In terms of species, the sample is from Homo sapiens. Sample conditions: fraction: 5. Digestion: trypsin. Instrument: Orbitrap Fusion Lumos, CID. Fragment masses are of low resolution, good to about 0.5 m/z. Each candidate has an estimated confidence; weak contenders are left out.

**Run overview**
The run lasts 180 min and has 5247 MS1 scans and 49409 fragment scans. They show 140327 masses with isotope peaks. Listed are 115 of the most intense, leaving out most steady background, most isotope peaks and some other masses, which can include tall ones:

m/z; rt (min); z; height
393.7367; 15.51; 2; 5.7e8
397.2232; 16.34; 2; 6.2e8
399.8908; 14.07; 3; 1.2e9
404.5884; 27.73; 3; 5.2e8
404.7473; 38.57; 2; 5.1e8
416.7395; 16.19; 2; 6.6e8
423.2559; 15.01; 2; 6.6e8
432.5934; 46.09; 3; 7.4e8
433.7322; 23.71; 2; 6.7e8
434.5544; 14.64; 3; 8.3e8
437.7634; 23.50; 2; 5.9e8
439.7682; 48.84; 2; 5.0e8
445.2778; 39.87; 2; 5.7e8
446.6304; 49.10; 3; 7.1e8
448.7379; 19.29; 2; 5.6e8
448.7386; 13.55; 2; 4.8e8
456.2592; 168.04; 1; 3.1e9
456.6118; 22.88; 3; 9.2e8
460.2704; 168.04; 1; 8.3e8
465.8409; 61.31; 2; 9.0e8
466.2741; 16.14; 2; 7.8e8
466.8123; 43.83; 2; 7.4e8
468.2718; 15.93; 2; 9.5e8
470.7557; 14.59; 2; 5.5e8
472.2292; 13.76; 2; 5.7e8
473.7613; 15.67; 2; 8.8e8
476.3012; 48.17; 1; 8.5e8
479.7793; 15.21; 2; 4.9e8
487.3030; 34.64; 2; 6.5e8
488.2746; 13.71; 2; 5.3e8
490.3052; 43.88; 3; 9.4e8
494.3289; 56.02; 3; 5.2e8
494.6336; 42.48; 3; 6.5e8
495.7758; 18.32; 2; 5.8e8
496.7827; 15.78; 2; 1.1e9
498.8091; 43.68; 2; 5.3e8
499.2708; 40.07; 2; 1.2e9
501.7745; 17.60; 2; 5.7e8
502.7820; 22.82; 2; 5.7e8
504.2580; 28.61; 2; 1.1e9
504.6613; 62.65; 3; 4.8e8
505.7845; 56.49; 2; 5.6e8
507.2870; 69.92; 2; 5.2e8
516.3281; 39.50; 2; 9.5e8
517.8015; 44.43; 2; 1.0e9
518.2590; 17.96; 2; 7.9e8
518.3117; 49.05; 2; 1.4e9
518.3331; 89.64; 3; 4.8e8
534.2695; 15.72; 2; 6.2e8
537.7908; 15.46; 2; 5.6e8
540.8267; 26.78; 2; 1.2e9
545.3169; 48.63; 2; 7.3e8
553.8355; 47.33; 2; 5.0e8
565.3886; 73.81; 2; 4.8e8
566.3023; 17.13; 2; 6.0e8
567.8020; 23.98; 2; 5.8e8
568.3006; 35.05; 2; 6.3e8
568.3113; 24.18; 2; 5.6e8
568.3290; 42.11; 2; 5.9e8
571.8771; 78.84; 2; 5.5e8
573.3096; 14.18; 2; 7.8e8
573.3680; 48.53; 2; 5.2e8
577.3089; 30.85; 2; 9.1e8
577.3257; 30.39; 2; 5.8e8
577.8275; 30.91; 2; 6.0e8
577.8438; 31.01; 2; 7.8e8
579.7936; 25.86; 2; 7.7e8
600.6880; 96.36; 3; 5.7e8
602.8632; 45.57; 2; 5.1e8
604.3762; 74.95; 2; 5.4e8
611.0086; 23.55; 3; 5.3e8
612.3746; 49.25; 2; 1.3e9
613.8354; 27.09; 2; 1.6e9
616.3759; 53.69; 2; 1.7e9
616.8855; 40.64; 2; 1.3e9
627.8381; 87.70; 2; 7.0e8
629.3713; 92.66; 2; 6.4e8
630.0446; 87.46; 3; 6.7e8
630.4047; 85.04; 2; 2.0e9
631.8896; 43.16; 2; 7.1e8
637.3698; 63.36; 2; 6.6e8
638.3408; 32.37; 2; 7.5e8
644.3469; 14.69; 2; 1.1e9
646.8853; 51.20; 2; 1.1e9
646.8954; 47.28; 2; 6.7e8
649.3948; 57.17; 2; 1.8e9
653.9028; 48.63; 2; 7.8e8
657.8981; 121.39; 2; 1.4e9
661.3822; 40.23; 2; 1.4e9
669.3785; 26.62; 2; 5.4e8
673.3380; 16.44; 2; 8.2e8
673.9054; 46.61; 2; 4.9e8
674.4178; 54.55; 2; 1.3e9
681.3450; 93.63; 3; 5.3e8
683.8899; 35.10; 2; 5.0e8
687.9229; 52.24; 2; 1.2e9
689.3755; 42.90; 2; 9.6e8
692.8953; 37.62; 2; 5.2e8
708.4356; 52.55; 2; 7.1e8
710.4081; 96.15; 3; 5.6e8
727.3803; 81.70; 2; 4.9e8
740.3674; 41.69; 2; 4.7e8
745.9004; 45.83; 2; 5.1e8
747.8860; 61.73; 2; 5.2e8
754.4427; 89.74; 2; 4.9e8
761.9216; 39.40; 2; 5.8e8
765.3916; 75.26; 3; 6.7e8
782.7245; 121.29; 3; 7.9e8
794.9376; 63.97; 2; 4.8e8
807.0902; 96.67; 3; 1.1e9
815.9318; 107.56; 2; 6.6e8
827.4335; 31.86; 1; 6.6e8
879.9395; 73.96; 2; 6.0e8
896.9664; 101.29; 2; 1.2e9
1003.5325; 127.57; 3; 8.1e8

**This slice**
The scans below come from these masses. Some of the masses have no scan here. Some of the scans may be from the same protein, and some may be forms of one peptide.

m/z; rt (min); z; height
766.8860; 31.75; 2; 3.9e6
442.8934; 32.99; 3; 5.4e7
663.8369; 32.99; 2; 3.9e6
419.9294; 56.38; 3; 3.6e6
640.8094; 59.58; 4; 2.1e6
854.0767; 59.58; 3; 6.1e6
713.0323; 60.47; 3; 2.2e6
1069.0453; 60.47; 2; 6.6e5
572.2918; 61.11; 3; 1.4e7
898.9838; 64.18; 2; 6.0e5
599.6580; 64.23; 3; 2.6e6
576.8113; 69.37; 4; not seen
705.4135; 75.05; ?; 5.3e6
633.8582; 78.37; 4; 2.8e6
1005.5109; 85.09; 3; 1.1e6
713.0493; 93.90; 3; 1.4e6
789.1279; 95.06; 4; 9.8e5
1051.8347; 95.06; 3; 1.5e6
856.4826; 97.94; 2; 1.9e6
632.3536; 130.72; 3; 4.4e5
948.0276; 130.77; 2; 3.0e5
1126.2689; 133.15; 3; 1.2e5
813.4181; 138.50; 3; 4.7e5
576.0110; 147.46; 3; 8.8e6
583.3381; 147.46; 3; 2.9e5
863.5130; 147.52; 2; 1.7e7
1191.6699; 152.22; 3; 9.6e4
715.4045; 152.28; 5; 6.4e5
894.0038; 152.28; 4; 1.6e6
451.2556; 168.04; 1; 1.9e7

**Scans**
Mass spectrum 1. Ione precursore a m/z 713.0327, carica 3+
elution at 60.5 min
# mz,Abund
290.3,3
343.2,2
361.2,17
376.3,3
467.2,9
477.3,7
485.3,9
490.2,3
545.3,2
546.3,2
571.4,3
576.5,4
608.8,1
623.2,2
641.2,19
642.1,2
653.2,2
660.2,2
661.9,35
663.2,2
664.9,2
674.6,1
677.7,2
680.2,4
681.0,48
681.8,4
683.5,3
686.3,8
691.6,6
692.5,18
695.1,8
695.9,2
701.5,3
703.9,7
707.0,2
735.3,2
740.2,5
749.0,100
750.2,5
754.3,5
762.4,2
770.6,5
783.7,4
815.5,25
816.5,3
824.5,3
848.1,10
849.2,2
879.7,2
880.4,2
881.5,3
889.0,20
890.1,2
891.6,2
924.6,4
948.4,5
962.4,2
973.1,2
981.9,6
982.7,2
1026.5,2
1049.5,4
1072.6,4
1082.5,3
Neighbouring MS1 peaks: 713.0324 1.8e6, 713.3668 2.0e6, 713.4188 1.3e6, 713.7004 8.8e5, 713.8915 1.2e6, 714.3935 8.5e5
Peptide candidates: {"(+229.16)-IVEDEPNK(+229.16)IC(+47.98)EADR": "90%"}
Protein: Exportin-2 (CSE1L, P55060)
Assignments: 290.3 is y2, 361.2 is y3, 490.2 is y4, 571.4 is b3, 641.2 is y5, 642.1 is y5 13C, 661.9 is y9++, 686.3 is b4, 692.5 is b8++, 749.0 is b9++, 754.3 is y6, 815.5 is b5, 816.5 is b5 13C, 824.5 is b10++, 889.0 is b11++ or y13-H2O++, 924.6 is b12++

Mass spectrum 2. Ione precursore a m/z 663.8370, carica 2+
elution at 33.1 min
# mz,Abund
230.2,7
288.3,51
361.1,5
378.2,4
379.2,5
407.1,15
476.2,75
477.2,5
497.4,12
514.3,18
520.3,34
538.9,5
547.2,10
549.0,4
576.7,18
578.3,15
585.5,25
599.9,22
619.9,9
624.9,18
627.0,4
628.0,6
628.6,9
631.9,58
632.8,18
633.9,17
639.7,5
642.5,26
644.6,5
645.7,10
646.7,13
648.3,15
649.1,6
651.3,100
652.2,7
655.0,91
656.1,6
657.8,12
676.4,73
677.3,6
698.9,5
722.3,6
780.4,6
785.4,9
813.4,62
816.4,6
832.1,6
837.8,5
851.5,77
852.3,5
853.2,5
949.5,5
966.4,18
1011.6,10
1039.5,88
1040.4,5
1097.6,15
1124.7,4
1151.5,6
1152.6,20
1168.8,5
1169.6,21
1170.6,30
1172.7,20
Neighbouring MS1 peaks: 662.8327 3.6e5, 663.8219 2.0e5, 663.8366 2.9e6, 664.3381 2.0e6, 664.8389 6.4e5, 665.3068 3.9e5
Peptide candidates: {"(+229.16)-MDAEHPELR": "99%"}
Protein: Secernin-1 (SCRN1, Q12765)
Assignments: 288.3 is y2, 361.1 is b1, 476.2 is b2, 477.2 is b2 13C, 514.3 is y4, 520.3 is b7++, 547.2 is b3, 651.3 is y5, 652.2 is y5 13C, 655.0 is parent-H2O++, 676.4 is b4, 677.3 is b4 13C, 780.4 is y6, 785.4 is a5, 813.4 is b5, 851.5 is y7, 949.5 is y8-NH3, 966.4 is y8, 1039.5 is b7, 1040.4 is b7 13C, 1124.7 is a8, 1152.6 is b8

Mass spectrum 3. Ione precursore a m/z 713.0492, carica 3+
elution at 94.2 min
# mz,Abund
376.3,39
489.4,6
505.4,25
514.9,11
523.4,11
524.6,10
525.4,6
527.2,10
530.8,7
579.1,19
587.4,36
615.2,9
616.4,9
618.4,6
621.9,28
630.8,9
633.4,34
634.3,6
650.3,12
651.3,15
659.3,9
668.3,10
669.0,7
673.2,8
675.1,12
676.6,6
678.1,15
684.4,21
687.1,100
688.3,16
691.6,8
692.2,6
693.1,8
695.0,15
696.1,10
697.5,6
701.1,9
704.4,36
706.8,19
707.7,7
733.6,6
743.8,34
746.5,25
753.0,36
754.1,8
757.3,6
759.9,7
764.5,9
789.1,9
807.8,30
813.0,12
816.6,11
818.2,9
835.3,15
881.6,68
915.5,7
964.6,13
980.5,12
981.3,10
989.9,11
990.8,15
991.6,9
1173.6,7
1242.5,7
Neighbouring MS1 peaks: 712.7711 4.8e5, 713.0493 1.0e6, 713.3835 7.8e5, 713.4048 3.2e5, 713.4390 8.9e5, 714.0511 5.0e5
Peptide candidates: {"(+229.16)-EGSFPQGQLSMLQEK(+229.16)": "99%"}
Protein: Alpha-mannosidase 2 (MAN2A1, Q16706)
Assignments: 376.3 is y1, 505.4 is y2, 587.4 is b9++, 616.4 is y3-NH3, 621.9 is b10-H2O++, 630.8 is b10++, 633.4 is y3, 634.3 is y3 13C, 650.3 is b4, 687.1 is y10-H2O++ or b11-H2O++, 746.5 is y4, 753.0 is b12++, 818.2 is y12++, 881.6 is b14++, 915.5 is b7-NH3, 964.6 is y6, 1173.6 is b9

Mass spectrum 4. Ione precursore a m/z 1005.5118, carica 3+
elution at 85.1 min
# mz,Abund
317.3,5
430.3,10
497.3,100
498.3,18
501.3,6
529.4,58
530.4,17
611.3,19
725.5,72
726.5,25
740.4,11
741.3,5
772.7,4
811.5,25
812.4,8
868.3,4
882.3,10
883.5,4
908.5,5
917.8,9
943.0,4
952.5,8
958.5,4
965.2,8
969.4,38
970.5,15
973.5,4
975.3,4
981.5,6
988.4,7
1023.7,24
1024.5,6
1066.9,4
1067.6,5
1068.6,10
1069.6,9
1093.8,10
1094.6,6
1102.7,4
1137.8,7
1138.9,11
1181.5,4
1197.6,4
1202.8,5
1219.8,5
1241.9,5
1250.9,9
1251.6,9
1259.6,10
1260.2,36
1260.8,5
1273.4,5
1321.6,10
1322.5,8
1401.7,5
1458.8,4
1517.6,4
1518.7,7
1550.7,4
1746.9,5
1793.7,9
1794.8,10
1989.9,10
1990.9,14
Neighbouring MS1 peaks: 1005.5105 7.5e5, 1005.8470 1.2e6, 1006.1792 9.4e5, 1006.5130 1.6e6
Peptide candidates: {"(+229.16)-SLVPVPNSSSSSSSSNSLVSAAENPPQR": "99%"}
Protein: Kelch repeat and BTB domain-containing protein 6 (KBTBD6, Q86V97) (or a close relative)
Assignments: 317.3 is b1, 430.3 is b2, 497.3 is y4, 498.3 is y4 13C, 501.3 is a3, 529.4 is b3, 530.4 is b3 13C, 611.3 is y5, 725.5 is b5, 726.5 is b5 13C, 740.4 is y6, 741.3 is y6 13C, 811.5 is y7, 812.4 is y7 13C, 882.3 is y8, 883.5 is y8 13C, 917.8 is b17++, 952.5 is y9-NH3, 965.2 is b18-H2O++, 969.4 is y9, 970.5 is y9 13C, 1023.7 is b8 or b19++, 1066.9 is b20++, 1068.6 is y10, 1093.8 is b21-H2O++, 1102.7 is b21++, 1181.5 is y11, 1197.6 is b10, 1202.8 is b23++, 1250.9 is b24-H2O++, 1259.6 is b24++, 1458.8 is b13, 1746.9 is b16

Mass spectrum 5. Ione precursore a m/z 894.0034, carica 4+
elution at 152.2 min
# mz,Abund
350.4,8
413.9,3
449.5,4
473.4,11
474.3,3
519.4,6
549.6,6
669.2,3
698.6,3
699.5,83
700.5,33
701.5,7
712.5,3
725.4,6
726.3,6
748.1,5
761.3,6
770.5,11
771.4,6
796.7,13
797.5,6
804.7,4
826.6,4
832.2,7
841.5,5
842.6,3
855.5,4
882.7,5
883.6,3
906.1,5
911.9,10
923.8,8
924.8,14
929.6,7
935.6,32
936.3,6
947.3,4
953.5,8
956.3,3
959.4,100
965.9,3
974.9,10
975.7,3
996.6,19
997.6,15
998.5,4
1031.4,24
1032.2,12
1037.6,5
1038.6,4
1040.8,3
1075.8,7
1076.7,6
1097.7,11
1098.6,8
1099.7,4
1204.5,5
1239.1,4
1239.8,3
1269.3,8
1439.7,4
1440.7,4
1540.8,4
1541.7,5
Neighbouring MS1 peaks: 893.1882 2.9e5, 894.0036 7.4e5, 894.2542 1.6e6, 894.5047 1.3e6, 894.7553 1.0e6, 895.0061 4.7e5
Peptide candidates: {"(+229.16)-AVAAAAAAAVTPAAIAAATTTLAQEEPVAAPEPK(+229.16)": "90%"}
Protein: Serine/arginine repetitive matrix protein 1 (SRRM1, Q8IYB3)
Assignments: 350.4 is y4++, 473.4 is y2, 474.3 is y2 13C, 519.4 is y8++, 699.5 is y4, 700.5 is y4 13C, 712.5 is y11++, 770.5 is y5, 771.4 is y5 13C, 796.7 is b17++, 826.6 is b8, 832.2 is b18++, 841.5 is y6, 882.7 is b19++, 974.9 is b21-H2O++, 996.6 is b10, 997.6 is b10 13C, 1031.4 is b22-H2O++, 1037.6 is y8, 1038.6 is y8 13C, 1075.8 is b23++, 1097.7 is b11, 1098.6 is b11 13C

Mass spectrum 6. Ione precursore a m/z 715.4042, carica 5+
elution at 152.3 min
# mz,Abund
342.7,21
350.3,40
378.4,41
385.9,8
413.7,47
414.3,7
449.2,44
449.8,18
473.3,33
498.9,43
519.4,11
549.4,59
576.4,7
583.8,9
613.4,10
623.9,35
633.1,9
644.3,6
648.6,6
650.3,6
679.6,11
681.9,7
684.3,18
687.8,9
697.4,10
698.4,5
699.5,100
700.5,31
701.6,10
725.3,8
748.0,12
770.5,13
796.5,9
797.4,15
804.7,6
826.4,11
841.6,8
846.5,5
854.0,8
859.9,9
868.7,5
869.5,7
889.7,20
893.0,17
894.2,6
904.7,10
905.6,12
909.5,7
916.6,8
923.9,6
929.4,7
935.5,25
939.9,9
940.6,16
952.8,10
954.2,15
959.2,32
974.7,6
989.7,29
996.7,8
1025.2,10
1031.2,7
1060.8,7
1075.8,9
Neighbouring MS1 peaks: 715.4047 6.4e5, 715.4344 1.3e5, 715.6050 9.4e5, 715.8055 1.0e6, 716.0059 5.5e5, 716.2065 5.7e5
The same neutral mass as scan 5, at another charge and at about the same time. The peaks in common include scan 5's b17++, b23++, y2, y4, y4++, y5, y6 and y8++.
Peptide candidates: {"(+229.16)-AVAAAAAAAVTPAAIAAATTTLAQEEPVAAPEPK(+229.16)": "90%"}
Protein: Serine/arginine repetitive matrix protein 1 (SRRM1, Q8IYB3)
Assignments: 350.3 is y4++, 378.4 is b7++, 385.9 is y5++, 473.3 is y2, 498.9 is b10++, 519.4 is y8++, 549.4 is b11++, 583.8 is y9++, 613.4 is b5, 648.6 is y10++, 684.3 is b6, 699.5 is y4, 700.5 is y4 13C, 748.0 is y12++, 770.5 is y5, 796.5 is b17++, 804.7 is y13++, 826.4 is b8, 841.6 is y6, 905.6 is y15++, 940.6 is y7, 974.7 is b21-H2O++, 996.7 is b10, 1031.2 is b22-H2O++, 1075.8 is b23++

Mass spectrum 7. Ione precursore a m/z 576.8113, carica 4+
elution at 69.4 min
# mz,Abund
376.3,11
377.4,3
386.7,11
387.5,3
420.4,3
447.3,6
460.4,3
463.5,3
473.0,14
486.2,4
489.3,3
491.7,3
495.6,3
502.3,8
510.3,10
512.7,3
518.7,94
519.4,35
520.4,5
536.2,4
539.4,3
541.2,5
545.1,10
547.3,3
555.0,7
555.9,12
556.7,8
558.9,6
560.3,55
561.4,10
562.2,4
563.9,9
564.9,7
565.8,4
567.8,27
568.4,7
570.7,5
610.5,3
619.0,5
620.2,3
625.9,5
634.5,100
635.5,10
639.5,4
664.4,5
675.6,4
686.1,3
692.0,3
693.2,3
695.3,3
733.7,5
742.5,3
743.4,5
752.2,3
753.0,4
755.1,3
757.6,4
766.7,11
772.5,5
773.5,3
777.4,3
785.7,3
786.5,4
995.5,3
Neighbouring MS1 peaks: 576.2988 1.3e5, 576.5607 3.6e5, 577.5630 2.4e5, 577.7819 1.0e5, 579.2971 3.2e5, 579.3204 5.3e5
Peptide candidates: unidentified

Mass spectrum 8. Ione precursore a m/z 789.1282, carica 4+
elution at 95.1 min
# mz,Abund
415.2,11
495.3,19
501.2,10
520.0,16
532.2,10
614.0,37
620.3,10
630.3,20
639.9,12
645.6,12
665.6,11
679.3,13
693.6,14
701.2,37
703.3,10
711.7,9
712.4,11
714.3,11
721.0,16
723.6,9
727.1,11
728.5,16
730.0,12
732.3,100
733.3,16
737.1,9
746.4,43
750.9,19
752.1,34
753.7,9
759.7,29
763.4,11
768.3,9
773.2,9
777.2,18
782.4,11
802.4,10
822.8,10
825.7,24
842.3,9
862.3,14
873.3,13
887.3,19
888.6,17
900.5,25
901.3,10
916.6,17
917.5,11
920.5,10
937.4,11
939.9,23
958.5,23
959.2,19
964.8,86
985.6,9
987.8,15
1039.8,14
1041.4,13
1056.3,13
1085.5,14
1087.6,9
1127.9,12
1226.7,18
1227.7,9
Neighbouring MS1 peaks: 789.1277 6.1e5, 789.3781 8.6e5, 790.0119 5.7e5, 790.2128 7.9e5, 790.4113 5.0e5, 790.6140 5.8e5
Peptide candidates: {"(+229.16)-M(+15.99)GQAVPAPTGAPPGGQPDYSAAWAEYYR": "90%"}
Protein: Far upstream element-binding protein 1 (FUBP1, Q96AE4)
Assignments: 501.2 is y3, 614.0 is b11++, 630.3 is y4, 701.2 is y5, 714.3 is b5-H2O, 732.3 is b5, 733.3 is b5 13C, 746.4 is y12++, 887.3 is y6, 900.5 is b7, 901.3 is b7 13C, 958.5 is y7, 964.8 is y17++, 1226.7 is b11, 1227.7 is b11 13C

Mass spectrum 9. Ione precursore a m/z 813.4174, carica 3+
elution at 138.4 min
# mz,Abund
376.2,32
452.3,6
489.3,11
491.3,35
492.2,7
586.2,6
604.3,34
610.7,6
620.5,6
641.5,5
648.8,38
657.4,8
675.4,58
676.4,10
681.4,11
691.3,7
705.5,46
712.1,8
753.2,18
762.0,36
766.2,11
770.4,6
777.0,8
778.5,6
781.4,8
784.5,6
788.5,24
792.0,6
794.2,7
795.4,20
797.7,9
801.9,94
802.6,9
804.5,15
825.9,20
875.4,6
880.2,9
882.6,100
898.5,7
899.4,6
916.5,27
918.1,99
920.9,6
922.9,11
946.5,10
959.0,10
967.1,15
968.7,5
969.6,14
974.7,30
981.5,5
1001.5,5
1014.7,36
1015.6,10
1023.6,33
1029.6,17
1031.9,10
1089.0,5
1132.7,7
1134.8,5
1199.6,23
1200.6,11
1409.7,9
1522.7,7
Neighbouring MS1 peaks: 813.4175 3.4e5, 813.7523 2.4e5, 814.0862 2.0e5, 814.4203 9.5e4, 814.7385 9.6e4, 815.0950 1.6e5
Peptide candidates: {"(+229.16)-QFTFSEDDPILQIAIDNSR": "99%"}
Protein: Nuclear pore complex protein Nup155 (NUP155, O75694)
Assignments: 376.2 is y3, 491.3 is y4, 492.2 is y4 13C, 604.3 is y5, 620.5 is y11++, 648.8 is b9++, 657.4 is y6-H2O, 675.4 is y6, 676.4 is y6 13C, 705.5 is b10++, 762.0 is b11++, 770.4 is y7-H2O, 788.5 is y7, 825.9 is b12++, 882.6 is b13++, 898.5 is y8-H2O, 916.5 is y8, 918.1 is b14++, 959.0 is y17-NH3++ or y17-H2O++, 969.6 is b6, 974.7 is b15++, 1029.6 is y9, 1089.0 is b17++, 1132.7 is b18++, 1199.6 is b8, 1200.6 is b8 13C, 1409.7 is b10, 1522.7 is b11

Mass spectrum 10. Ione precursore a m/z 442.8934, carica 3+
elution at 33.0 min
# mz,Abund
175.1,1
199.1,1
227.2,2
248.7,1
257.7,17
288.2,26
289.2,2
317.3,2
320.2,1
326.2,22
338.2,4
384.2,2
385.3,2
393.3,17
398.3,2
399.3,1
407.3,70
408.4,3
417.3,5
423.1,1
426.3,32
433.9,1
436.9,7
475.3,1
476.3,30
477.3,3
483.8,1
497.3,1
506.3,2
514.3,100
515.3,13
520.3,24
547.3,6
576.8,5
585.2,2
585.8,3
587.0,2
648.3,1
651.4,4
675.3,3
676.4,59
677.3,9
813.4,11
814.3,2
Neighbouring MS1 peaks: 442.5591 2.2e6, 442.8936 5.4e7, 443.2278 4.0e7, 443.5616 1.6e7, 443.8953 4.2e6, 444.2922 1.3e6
The same neutral mass as scan 2, at another charge and at about the same time. Recurring here: that scan's b2, b3, b4, b5, b7++, y2, y4 and y5.
Peptide candidates: {"(+229.16)-MDAEHPELR": "99%"}
Protein: Secernin-1 (SCRN1, Q12765)
Assignments: 257.7 is y4++, 288.2 is y2, 326.2 is y5++, 398.3 is b5-H2O++, 407.3 is b5++, 417.3 is y3, 426.3 is y7++, 436.9 is parent-H2O+++, 476.3 is b2, 477.3 is b2 13C, 514.3 is y4, 515.3 is y4 13C, 520.3 is b7++, 547.3 is b3, 576.8 is b8++, 651.4 is y5, 676.4 is b4, 677.3 is b4 13C, 813.4 is b5, 814.3 is b5 13C

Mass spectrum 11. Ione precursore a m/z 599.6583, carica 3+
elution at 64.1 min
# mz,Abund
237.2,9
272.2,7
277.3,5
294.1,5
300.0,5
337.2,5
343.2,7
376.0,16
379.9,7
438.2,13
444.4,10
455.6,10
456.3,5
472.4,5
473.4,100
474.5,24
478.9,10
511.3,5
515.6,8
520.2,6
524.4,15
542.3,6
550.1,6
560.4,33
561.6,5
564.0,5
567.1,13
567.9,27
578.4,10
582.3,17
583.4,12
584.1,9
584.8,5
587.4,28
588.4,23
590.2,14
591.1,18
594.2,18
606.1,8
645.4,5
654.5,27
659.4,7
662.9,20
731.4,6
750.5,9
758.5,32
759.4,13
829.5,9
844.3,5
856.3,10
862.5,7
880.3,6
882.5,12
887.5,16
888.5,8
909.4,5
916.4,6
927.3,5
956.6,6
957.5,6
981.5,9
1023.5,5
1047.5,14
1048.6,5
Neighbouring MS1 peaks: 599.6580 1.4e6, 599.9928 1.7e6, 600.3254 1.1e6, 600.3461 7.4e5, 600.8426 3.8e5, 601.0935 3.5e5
Peptide candidates: {"(+229.16)-TLNTVEC(+57.02)YNPK(+229.16)": "99%"}
Protein: Kelch-like protein 5 (KLHL5, Q96PQ7) (or a close relative)
Assignments: 237.2 is y2++, 376.0 is y4++, 379.9 is b5++, 444.4 is b2, 473.4 is y2, 474.5 is y2 13C, 511.3 is y6-H2O++, 520.2 is y6++, 524.4 is b7++, 587.4 is y3, 606.1 is b8++, 659.4 is b4, 662.9 is b9++, 750.5 is y4, 758.5 is b5, 759.4 is b5 13C, 887.5 is b6, 888.5 is b6 13C, 1047.5 is b7, 1048.6 is b7 13C

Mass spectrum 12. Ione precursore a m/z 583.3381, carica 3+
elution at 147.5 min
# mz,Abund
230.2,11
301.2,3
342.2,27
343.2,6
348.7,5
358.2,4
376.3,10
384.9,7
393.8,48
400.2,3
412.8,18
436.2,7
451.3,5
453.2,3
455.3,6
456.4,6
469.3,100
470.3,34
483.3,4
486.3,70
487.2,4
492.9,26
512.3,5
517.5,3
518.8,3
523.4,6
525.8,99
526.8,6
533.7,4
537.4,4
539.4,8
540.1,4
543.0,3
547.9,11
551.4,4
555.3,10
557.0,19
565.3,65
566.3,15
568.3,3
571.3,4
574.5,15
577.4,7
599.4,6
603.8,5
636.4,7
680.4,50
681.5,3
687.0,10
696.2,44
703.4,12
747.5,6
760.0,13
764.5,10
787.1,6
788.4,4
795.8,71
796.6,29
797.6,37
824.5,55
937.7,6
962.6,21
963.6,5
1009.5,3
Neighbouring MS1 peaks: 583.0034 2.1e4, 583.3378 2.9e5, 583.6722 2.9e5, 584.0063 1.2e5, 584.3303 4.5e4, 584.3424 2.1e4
Peptide candidates: {"(+229.16)-LLEVYDQLFK(+229.16) plus a sodium ion in place of a proton (+21.982 Da), site not determined": "40%"}
Protein: Nuclear pore complex protein Nup155 (NUP155, O75694), if the peptide is right
Assignments: 358.2 is y1-H2O, 376.3 is y1, 451.3 is y5++, 456.4 is b2, 492.9 is b6++, 523.4 is y2, 547.9 is b7-H2O++, 557.0 is b7++, 636.4 is y3, 687.0 is b9++, 703.4 is y9++, 747.5 is y4-NH3, 764.5 is y4

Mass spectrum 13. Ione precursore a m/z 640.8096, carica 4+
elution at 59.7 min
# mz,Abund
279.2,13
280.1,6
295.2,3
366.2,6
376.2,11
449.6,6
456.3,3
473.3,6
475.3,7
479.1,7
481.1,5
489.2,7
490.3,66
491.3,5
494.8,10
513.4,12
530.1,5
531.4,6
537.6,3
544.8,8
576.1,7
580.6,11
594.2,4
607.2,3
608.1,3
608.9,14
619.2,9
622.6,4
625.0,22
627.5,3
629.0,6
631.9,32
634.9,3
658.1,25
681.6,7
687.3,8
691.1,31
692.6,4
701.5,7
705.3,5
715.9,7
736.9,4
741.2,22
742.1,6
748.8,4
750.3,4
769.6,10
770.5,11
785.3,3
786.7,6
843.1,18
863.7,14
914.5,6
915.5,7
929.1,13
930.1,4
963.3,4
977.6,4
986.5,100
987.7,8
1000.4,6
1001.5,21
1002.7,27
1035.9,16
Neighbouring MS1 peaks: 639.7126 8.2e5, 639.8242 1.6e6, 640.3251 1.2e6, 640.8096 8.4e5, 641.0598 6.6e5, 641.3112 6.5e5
Peptide candidates: {"(+229.16)-NQDEC(+57.02)IVALHDC(+57.02)N(+0.98)GDVNK(+229.16)": "95%"}
Protein: Ubiquitin-associated protein 2 (UBAP2, Q5T6F2)
Assignments: 376.2 is y1, 490.3 is y2, 491.3 is y2 13C, 687.3 is y4-NH3, 701.5 is y10++, 736.9 is y11++, 843.1 is y13++ or b12++, 929.1 is b14++, 986.5 is b15++, 1035.9 is b16++ or y16-H2O++

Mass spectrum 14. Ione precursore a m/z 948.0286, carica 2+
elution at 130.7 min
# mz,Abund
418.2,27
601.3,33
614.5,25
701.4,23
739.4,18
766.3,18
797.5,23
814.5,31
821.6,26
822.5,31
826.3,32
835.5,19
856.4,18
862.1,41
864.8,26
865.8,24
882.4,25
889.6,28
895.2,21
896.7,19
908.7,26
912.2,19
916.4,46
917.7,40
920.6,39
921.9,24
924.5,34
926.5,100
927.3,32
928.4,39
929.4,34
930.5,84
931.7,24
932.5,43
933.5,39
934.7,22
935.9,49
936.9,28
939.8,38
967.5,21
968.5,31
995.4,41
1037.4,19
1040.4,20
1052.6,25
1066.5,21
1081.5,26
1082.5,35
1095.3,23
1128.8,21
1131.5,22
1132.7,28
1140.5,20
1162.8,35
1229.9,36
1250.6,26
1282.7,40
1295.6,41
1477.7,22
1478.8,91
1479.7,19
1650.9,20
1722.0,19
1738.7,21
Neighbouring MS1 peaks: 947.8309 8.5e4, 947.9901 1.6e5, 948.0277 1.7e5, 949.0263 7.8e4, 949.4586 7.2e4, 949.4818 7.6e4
Peptide candidates: {"(+229.16)-STPVSILFGYPLSER": "90%"}
Protein: Ankyrin repeat domain-containing protein 12 (ANKRD12, Q6UB98)
Assignments: 418.2 is b2, 601.3 is y5, 614.5 is b4, 701.4 is b5, 739.4 is y13++, 814.5 is b6, 821.6 is y7, 939.8 is parent-NH3++, 968.5 is y8, 1081.5 is y9, 1131.5 is b9, 1477.7 is y13

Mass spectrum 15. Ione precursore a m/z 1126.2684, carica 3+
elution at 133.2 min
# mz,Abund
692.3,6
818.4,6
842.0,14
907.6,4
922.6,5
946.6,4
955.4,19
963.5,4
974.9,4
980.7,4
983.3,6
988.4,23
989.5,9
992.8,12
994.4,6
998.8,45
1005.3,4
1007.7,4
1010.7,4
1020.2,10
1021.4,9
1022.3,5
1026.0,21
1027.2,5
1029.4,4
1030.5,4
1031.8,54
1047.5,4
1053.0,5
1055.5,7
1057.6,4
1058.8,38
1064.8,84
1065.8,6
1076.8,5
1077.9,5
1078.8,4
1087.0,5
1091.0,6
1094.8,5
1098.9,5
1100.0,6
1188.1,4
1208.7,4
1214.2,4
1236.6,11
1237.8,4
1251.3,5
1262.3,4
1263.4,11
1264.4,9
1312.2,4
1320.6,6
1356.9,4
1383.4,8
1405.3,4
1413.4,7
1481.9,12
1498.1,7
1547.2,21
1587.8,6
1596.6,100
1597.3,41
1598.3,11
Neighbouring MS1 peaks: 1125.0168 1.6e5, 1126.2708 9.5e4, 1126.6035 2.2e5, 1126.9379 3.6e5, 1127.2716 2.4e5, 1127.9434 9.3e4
Peptide candidates: no reliable match

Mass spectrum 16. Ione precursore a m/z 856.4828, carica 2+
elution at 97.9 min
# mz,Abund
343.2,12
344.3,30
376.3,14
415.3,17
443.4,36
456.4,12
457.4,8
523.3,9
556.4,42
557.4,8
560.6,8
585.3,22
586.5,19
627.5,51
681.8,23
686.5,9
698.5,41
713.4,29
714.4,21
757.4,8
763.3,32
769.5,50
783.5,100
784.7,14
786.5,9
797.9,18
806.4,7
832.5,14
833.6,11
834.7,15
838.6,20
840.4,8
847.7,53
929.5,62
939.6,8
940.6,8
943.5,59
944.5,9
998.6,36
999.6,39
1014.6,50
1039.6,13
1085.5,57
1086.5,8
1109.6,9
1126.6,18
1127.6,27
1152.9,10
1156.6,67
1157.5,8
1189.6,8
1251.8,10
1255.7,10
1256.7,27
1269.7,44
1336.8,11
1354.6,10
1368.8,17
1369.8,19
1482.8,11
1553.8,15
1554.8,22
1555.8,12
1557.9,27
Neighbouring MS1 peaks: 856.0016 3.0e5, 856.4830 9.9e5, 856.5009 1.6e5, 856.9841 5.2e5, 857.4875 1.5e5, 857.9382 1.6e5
Peptide candidates: {"(+229.16)-NVLAAAC(+57.02)PYFK(+229.16)": "99%"}
Protein: Kelch repeat and BTB domain-containing protein 6 (KBTBD6, Q86V97) (or a close relative)
Assignments: 344.3 is b1, 376.3 is y1, 415.3 is a2, 443.4 is b2, 523.3 is y2, 556.4 is b3, 557.4 is b3 13C, 627.5 is b4, 686.5 is y3, 698.5 is b5, 769.5 is b6, 783.5 is y4, 784.7 is y4 13C, 847.7 is parent-H2O++, 929.5 is b7, 943.5 is y5, 944.5 is y5 13C, 1014.6 is y6, 1085.5 is y7, 1086.5 is y7 13C, 1156.6 is y8, 1157.5 is y8 13C, 1189.6 is b9, 1269.7 is y9, 1336.8 is b10, 1368.8 is y10

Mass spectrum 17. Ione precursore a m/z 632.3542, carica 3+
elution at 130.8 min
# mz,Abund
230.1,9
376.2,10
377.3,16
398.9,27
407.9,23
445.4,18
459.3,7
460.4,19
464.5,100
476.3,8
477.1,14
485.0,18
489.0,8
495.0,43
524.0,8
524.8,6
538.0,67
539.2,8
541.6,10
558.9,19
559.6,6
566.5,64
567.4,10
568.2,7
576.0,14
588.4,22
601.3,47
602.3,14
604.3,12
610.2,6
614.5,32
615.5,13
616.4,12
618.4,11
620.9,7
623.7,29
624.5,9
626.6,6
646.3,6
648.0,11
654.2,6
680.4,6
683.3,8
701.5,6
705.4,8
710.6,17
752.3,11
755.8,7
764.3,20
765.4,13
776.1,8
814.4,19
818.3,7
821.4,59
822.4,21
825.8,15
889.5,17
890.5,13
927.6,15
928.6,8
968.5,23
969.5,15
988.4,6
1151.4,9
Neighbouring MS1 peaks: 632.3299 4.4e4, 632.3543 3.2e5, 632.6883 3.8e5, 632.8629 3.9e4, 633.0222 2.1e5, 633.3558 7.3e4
The same neutral mass as scan 14, in a different charge state and at about the same time. Shared peaks include that scan's b4, b5, b6, y5, y7 and y8.
Peptide candidates: {"(+229.16)-STPVSILFGYPLSER": "99%"}
Protein: Ankyrin repeat domain-containing protein 12 (ANKRD12, Q6UB98)
Assignments: 464.5 is b7++, 485.0 is y8++, 538.0 is b8++, 541.6 is y9++, 566.5 is b9++, 601.3 is y5, 602.3 is y5 13C, 614.5 is b4, 615.5 is b4 13C, 626.6 is parent-H2O+++, 648.0 is b10++, 683.3 is b5-H2O, 701.5 is b5, 764.3 is y6, 765.4 is y6 13C, 814.4 is b6, 821.4 is y7, 822.4 is y7 13C, 927.6 is b7, 928.6 is b7 13C, 968.5 is y8, 969.5 is y8 13C

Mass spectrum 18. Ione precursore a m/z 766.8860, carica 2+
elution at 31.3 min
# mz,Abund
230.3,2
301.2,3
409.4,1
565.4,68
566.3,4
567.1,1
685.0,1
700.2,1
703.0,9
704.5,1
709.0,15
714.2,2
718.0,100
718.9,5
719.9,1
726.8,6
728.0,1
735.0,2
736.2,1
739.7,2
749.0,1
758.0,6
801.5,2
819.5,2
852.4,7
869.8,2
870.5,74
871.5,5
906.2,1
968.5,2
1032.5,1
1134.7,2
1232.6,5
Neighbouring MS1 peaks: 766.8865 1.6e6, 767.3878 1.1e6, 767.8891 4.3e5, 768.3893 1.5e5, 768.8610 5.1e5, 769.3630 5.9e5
Peptide candidates: {"(+229.16)-APQTSSS(+79.97)PPPVR": "75%"}
Protein: Serine/arginine repetitive matrix protein 1 (SRRM1, Q8IYB3), if the peptide is right
Assignments: 301.2 is b1, 565.4 is y5, 566.3 is y5 13C, 718.0 is parent-H3PO4++, 758.0 is parent-H2O++, 819.5 is y7, 870.5 is b7-H3PO4, 871.5 is b7-H3PO4 13C, 968.5 is b7, 1134.7 is y11-H3PO4, 1232.6 is y11

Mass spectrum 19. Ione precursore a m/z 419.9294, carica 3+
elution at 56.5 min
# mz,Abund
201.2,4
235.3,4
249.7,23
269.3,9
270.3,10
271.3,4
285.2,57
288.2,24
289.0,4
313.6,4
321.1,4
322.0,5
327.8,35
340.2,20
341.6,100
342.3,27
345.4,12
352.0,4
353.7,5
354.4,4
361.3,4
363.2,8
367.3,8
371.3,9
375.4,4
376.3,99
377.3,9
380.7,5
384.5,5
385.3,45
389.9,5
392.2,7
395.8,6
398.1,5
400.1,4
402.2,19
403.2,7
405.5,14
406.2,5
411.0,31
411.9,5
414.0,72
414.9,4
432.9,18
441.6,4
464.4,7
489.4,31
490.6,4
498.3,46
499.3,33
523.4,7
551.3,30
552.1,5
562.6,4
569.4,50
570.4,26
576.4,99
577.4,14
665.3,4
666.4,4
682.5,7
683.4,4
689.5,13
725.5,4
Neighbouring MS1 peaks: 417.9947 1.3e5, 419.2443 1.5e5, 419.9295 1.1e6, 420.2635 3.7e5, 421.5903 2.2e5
Peptide candidates: {"(+229.16)-MHALSLK(+229.16)": "99%"}
Protein: Nuclear pore complex protein Nup155 (NUP155, O75694)
Assignments: 249.7 is b2++, 285.2 is b3++, 341.6 is b4++, 345.4 is y4++, 361.3 is b1, 376.3 is y1, 377.3 is y1 13C, 380.7 is y5++, 385.3 is b5++, 414.0 is parent-H2O+++, 432.9 is b6-H2O++, 489.4 is y2, 490.6 is y2 13C, 498.3 is b2, 551.3 is b3-H2O, 569.4 is b3, 576.4 is y3, 577.4 is y3 13C, 682.5 is b4, 683.4 is b4 13C, 689.5 is y4

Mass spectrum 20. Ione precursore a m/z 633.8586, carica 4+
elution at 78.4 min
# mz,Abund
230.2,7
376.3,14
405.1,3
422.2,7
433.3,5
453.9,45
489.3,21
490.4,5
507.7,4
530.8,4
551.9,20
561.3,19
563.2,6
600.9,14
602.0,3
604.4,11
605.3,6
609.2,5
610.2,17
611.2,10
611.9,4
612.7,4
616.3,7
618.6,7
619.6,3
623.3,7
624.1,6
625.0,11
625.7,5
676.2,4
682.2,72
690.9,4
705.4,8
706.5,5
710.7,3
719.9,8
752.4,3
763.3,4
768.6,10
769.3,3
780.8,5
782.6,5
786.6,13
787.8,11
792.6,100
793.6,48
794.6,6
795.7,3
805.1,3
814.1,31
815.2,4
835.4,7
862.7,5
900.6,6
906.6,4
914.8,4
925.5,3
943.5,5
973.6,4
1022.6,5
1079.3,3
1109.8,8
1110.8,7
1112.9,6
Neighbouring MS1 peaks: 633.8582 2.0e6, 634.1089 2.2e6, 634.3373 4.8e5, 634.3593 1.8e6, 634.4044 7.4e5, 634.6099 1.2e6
Peptide candidates: {"(+229.16)-K(+229.16)FGDK(+229.16)PC(+57.02)C(+57.02)FTDLK(+229.16)": "99%"}
Protein: N-alpha-acetyltransferase 25, NatB auxiliary subunit (NAA25, Q14CX7)
Assignments: 376.3 is y1, 453.9 is b4++, 489.3 is y2, 490.4 is y2 13C, 561.3 is b8+++, 604.4 is y3, 605.3 is y3 13C, 610.2 is b9+++, 682.2 is b11+++, 705.4 is y4, 814.1 is y9++, 906.6 is b4, 973.6 is y12++, 1022.6 is b11++

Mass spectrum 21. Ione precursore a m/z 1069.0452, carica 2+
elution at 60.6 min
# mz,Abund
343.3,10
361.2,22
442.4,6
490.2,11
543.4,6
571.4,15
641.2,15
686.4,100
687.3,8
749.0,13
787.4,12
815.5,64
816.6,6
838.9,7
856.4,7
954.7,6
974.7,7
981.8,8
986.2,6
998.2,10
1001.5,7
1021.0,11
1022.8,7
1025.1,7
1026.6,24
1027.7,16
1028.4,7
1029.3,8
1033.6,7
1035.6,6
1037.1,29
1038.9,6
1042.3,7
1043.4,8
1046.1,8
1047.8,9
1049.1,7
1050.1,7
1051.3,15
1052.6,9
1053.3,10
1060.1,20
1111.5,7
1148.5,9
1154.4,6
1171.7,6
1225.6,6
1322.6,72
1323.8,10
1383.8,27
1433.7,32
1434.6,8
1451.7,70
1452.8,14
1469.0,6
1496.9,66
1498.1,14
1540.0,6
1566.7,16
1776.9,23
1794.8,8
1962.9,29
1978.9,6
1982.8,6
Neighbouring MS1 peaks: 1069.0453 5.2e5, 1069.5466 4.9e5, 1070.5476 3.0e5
Same neutral mass as scan 1, at another charge and at about the same time. The peaks in common include scan 1's b3, b4, b5, b9++, y3, y4 and y5.
Peptide candidates: {"(+229.16)-IVEDEPNK(+229.16)IC(+47.98)EADR": "90%"}
Protein: Exportin-2 (CSE1L, P55060)
Assignments: 343.3 is b1, 361.2 is y3, 442.4 is b2, 490.2 is y4, 543.4 is a3, 571.4 is b3, 641.2 is y5, 686.4 is b4, 687.3 is b4 13C, 749.0 is b9++, 787.4 is a5, 815.5 is b5, 816.6 is b5 13C, 1026.6 is b7, 1027.7 is b7 13C, 1060.1 is parent-H2O++, 1111.5 is y7, 1225.6 is y8, 1322.6 is y9, 1383.8 is b8, 1433.7 is y10-H2O, 1434.6 is y10-H2O 13C, 1451.7 is y10, 1452.8 is y10 13C, 1469.0 is a9, 1496.9 is b9, 1566.7 is y11, 1776.9 is b11, 1794.8 is y13, 1962.9 is b13

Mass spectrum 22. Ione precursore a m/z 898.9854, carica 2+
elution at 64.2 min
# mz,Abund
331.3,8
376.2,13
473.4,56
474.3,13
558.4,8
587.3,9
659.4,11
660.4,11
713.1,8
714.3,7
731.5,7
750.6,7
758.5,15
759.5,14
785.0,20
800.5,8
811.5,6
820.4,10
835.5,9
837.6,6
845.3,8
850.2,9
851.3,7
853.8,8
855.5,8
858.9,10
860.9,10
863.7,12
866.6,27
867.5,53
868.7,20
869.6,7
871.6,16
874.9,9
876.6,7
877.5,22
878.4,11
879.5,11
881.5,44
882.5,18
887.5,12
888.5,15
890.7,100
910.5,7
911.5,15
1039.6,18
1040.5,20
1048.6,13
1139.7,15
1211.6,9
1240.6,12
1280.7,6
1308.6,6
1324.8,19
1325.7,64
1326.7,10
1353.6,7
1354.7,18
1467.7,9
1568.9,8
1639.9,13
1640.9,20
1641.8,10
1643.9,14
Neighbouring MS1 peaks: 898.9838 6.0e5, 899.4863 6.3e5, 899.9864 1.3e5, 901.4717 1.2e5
Same neutral mass as scan 11, at another charge and at about the same time. Recurring here: scan 11's b4, b5, b6, y2, y3 and y4.
Peptide candidates: {"(+229.16)-TLNTVEC(+57.02)YNPK(+229.16)": "99%"}
Protein: Kelch-like protein 5 (KLHL5, Q96PQ7) (or a close relative)
Assignments: 331.3 is b1, 376.2 is y1, 473.4 is y2, 474.3 is y2 13C, 558.4 is b3, 587.3 is y3, 659.4 is b4, 750.6 is y4, 758.5 is b5, 887.5 is b6, 910.5 is y5, 1039.6 is y6, 1324.8 is b9, 1353.6 is y9

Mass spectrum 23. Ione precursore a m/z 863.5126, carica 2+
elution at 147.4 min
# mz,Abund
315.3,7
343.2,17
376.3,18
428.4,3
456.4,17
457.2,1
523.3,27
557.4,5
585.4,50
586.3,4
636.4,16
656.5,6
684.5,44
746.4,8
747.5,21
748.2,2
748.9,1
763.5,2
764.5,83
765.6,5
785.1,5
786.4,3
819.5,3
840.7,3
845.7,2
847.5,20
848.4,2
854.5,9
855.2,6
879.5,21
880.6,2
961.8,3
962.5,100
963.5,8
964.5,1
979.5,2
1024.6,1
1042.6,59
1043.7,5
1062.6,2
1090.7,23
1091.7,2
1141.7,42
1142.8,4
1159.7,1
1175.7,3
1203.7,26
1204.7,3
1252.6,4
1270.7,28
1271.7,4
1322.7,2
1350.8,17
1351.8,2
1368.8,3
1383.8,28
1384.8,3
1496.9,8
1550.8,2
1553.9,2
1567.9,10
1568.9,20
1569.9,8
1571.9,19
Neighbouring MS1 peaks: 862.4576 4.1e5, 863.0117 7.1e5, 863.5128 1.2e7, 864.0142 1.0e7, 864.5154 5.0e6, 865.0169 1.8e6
Peptide candidates: {"(+229.16)-LLEVYDQLFK(+229.16)": "99%"}
Protein: Nuclear pore complex protein Nup155 (NUP155, O75694)
Assignments: 315.3 is a1, 343.2 is b1, 376.3 is y1, 428.4 is a2, 456.4 is b2, 457.2 is b2 13C, 523.3 is y2, 557.4 is a3, 585.4 is b3, 586.3 is b3 13C, 636.4 is y3, 656.5 is a4, 684.5 is b4, 746.4 is y4-H2O, 747.5 is y4-NH3, 764.5 is y4, 765.6 is y4 13C, 819.5 is a5, 847.5 is b5, 848.4 is b5 13C, 854.5 is parent-H2O++, 879.5 is y5, 880.6 is y5 13C, 962.5 is b6, 963.5 is b6 13C, 1024.6 is y6-H2O, 1042.6 is y6, 1043.7 is y6 13C, 1090.7 is b7, 1091.7 is b7 13C, 1141.7 is y7, 1142.8 is y7 13C, 1175.7 is a8, 1203.7 is b8, 1204.7 is b8 13C, 1252.6 is y8-H2O, 1270.7 is y8, 1271.7 is y8 13C, 1350.8 is b9, 1351.8 is b9 13C, 1383.8 is y9, 1384.8 is y9 13C

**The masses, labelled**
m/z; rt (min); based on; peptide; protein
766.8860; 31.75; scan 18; (+229.16)-APQTSSS(+79.97)PPPVR (uncertain); SRRM1, if the peptide is right
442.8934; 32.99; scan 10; (+229.16)-MDAEHPELR; SCRN1
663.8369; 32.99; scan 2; (+229.16)-MDAEHPELR; SCRN1
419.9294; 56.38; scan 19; (+229.16)-MHALSLK(+229.16); NUP155
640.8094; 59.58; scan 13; (+229.16)-NQDEC(+57.02)IVALHDC(+57.02)N(+0.98)GDVNK(+229.16); UBAP2
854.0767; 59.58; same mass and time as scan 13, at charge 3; (+229.16)-NQDEC(+57.02)IVALHDC(+57.02)N(+0.98)GDVNK(+229.16); UBAP2
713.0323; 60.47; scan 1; (+229.16)-IVEDEPNK(+229.16)IC(+47.98)EADR; CSE1L
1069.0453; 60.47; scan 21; (+229.16)-IVEDEPNK(+229.16)IC(+47.98)EADR; CSE1L
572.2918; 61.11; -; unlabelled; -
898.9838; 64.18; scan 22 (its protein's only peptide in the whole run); (+229.16)-TLNTVEC(+57.02)YNPK(+229.16); KLHL5 (or a close relative) (rests on one peptide)
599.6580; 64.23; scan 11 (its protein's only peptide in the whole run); (+229.16)-TLNTVEC(+57.02)YNPK(+229.16); KLHL5 (or a close relative) (rests on one peptide)
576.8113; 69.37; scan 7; unlabelled; -
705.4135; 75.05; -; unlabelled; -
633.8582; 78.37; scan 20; (+229.16)-K(+229.16)FGDK(+229.16)PC(+57.02)C(+57.02)FTDLK(+229.16); NAA25
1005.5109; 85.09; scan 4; (+229.16)-SLVPVPNSSSSSSSSNSLVSAAENPPQR; KBTBD6 (or a close relative)
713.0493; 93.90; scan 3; (+229.16)-EGSFPQGQLSMLQEK(+229.16); MAN2A1
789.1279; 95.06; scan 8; (+229.16)-M(+15.99)GQAVPAPTGAPPGGQPDYSAAWAEYYR; FUBP1
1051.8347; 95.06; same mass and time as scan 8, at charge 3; (+229.16)-M(+15.99)GQAVPAPTGAPPGGQPDYSAAWAEYYR; FUBP1
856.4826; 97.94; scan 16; (+229.16)-NVLAAAC(+57.02)PYFK(+229.16); KBTBD6 (or a close relative)
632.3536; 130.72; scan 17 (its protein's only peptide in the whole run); (+229.16)-STPVSILFGYPLSER; ANKRD12 (rests on one peptide)
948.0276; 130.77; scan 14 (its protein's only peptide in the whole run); (+229.16)-STPVSILFGYPLSER; ANKRD12 (rests on one peptide)
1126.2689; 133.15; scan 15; unlabelled; -
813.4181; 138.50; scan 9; (+229.16)-QFTFSEDDPILQIAIDNSR; NUP155
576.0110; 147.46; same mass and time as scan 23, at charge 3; (+229.16)-LLEVYDQLFK(+229.16); NUP155
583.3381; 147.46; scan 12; (+229.16)-LLEVYDQLFK(+229.16) with a sodium ion in place of a proton (+21.982 Da) (unlocalised) (only a guess); NUP155, if the peptide is right
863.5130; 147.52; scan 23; (+229.16)-LLEVYDQLFK(+229.16); NUP155
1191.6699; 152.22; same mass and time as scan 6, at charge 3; (+229.16)-AVAAAAAAAVTPAAIAAATTTLAQEEPVAAPEPK(+229.16); SRRM1
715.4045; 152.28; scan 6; (+229.16)-AVAAAAAAAVTPAAIAAATTTLAQEEPVAAPEPK(+229.16); SRRM1
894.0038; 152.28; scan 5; (+229.16)-AVAAAAAAAVTPAAIAAATTTLAQEEPVAAPEPK(+229.16); SRRM1
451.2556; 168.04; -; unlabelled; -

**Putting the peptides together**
- Scans 4 and 16: 2 peptides of Kelch repeat and BTB domain-containing protein 6 (KBTBD6, Q86V97). These scans cover residues 87-97 and 310-337 of its 674 residues. Each could also come from a close relative.
- Scans 9, 19 and 23: 3 peptides of Nuclear pore complex protein Nup155 (NUP155, O75694). These scans cover residues 270-288, 1241-1247 and 1299-1308 of its 1391 residues. Scan 12 may belong here too.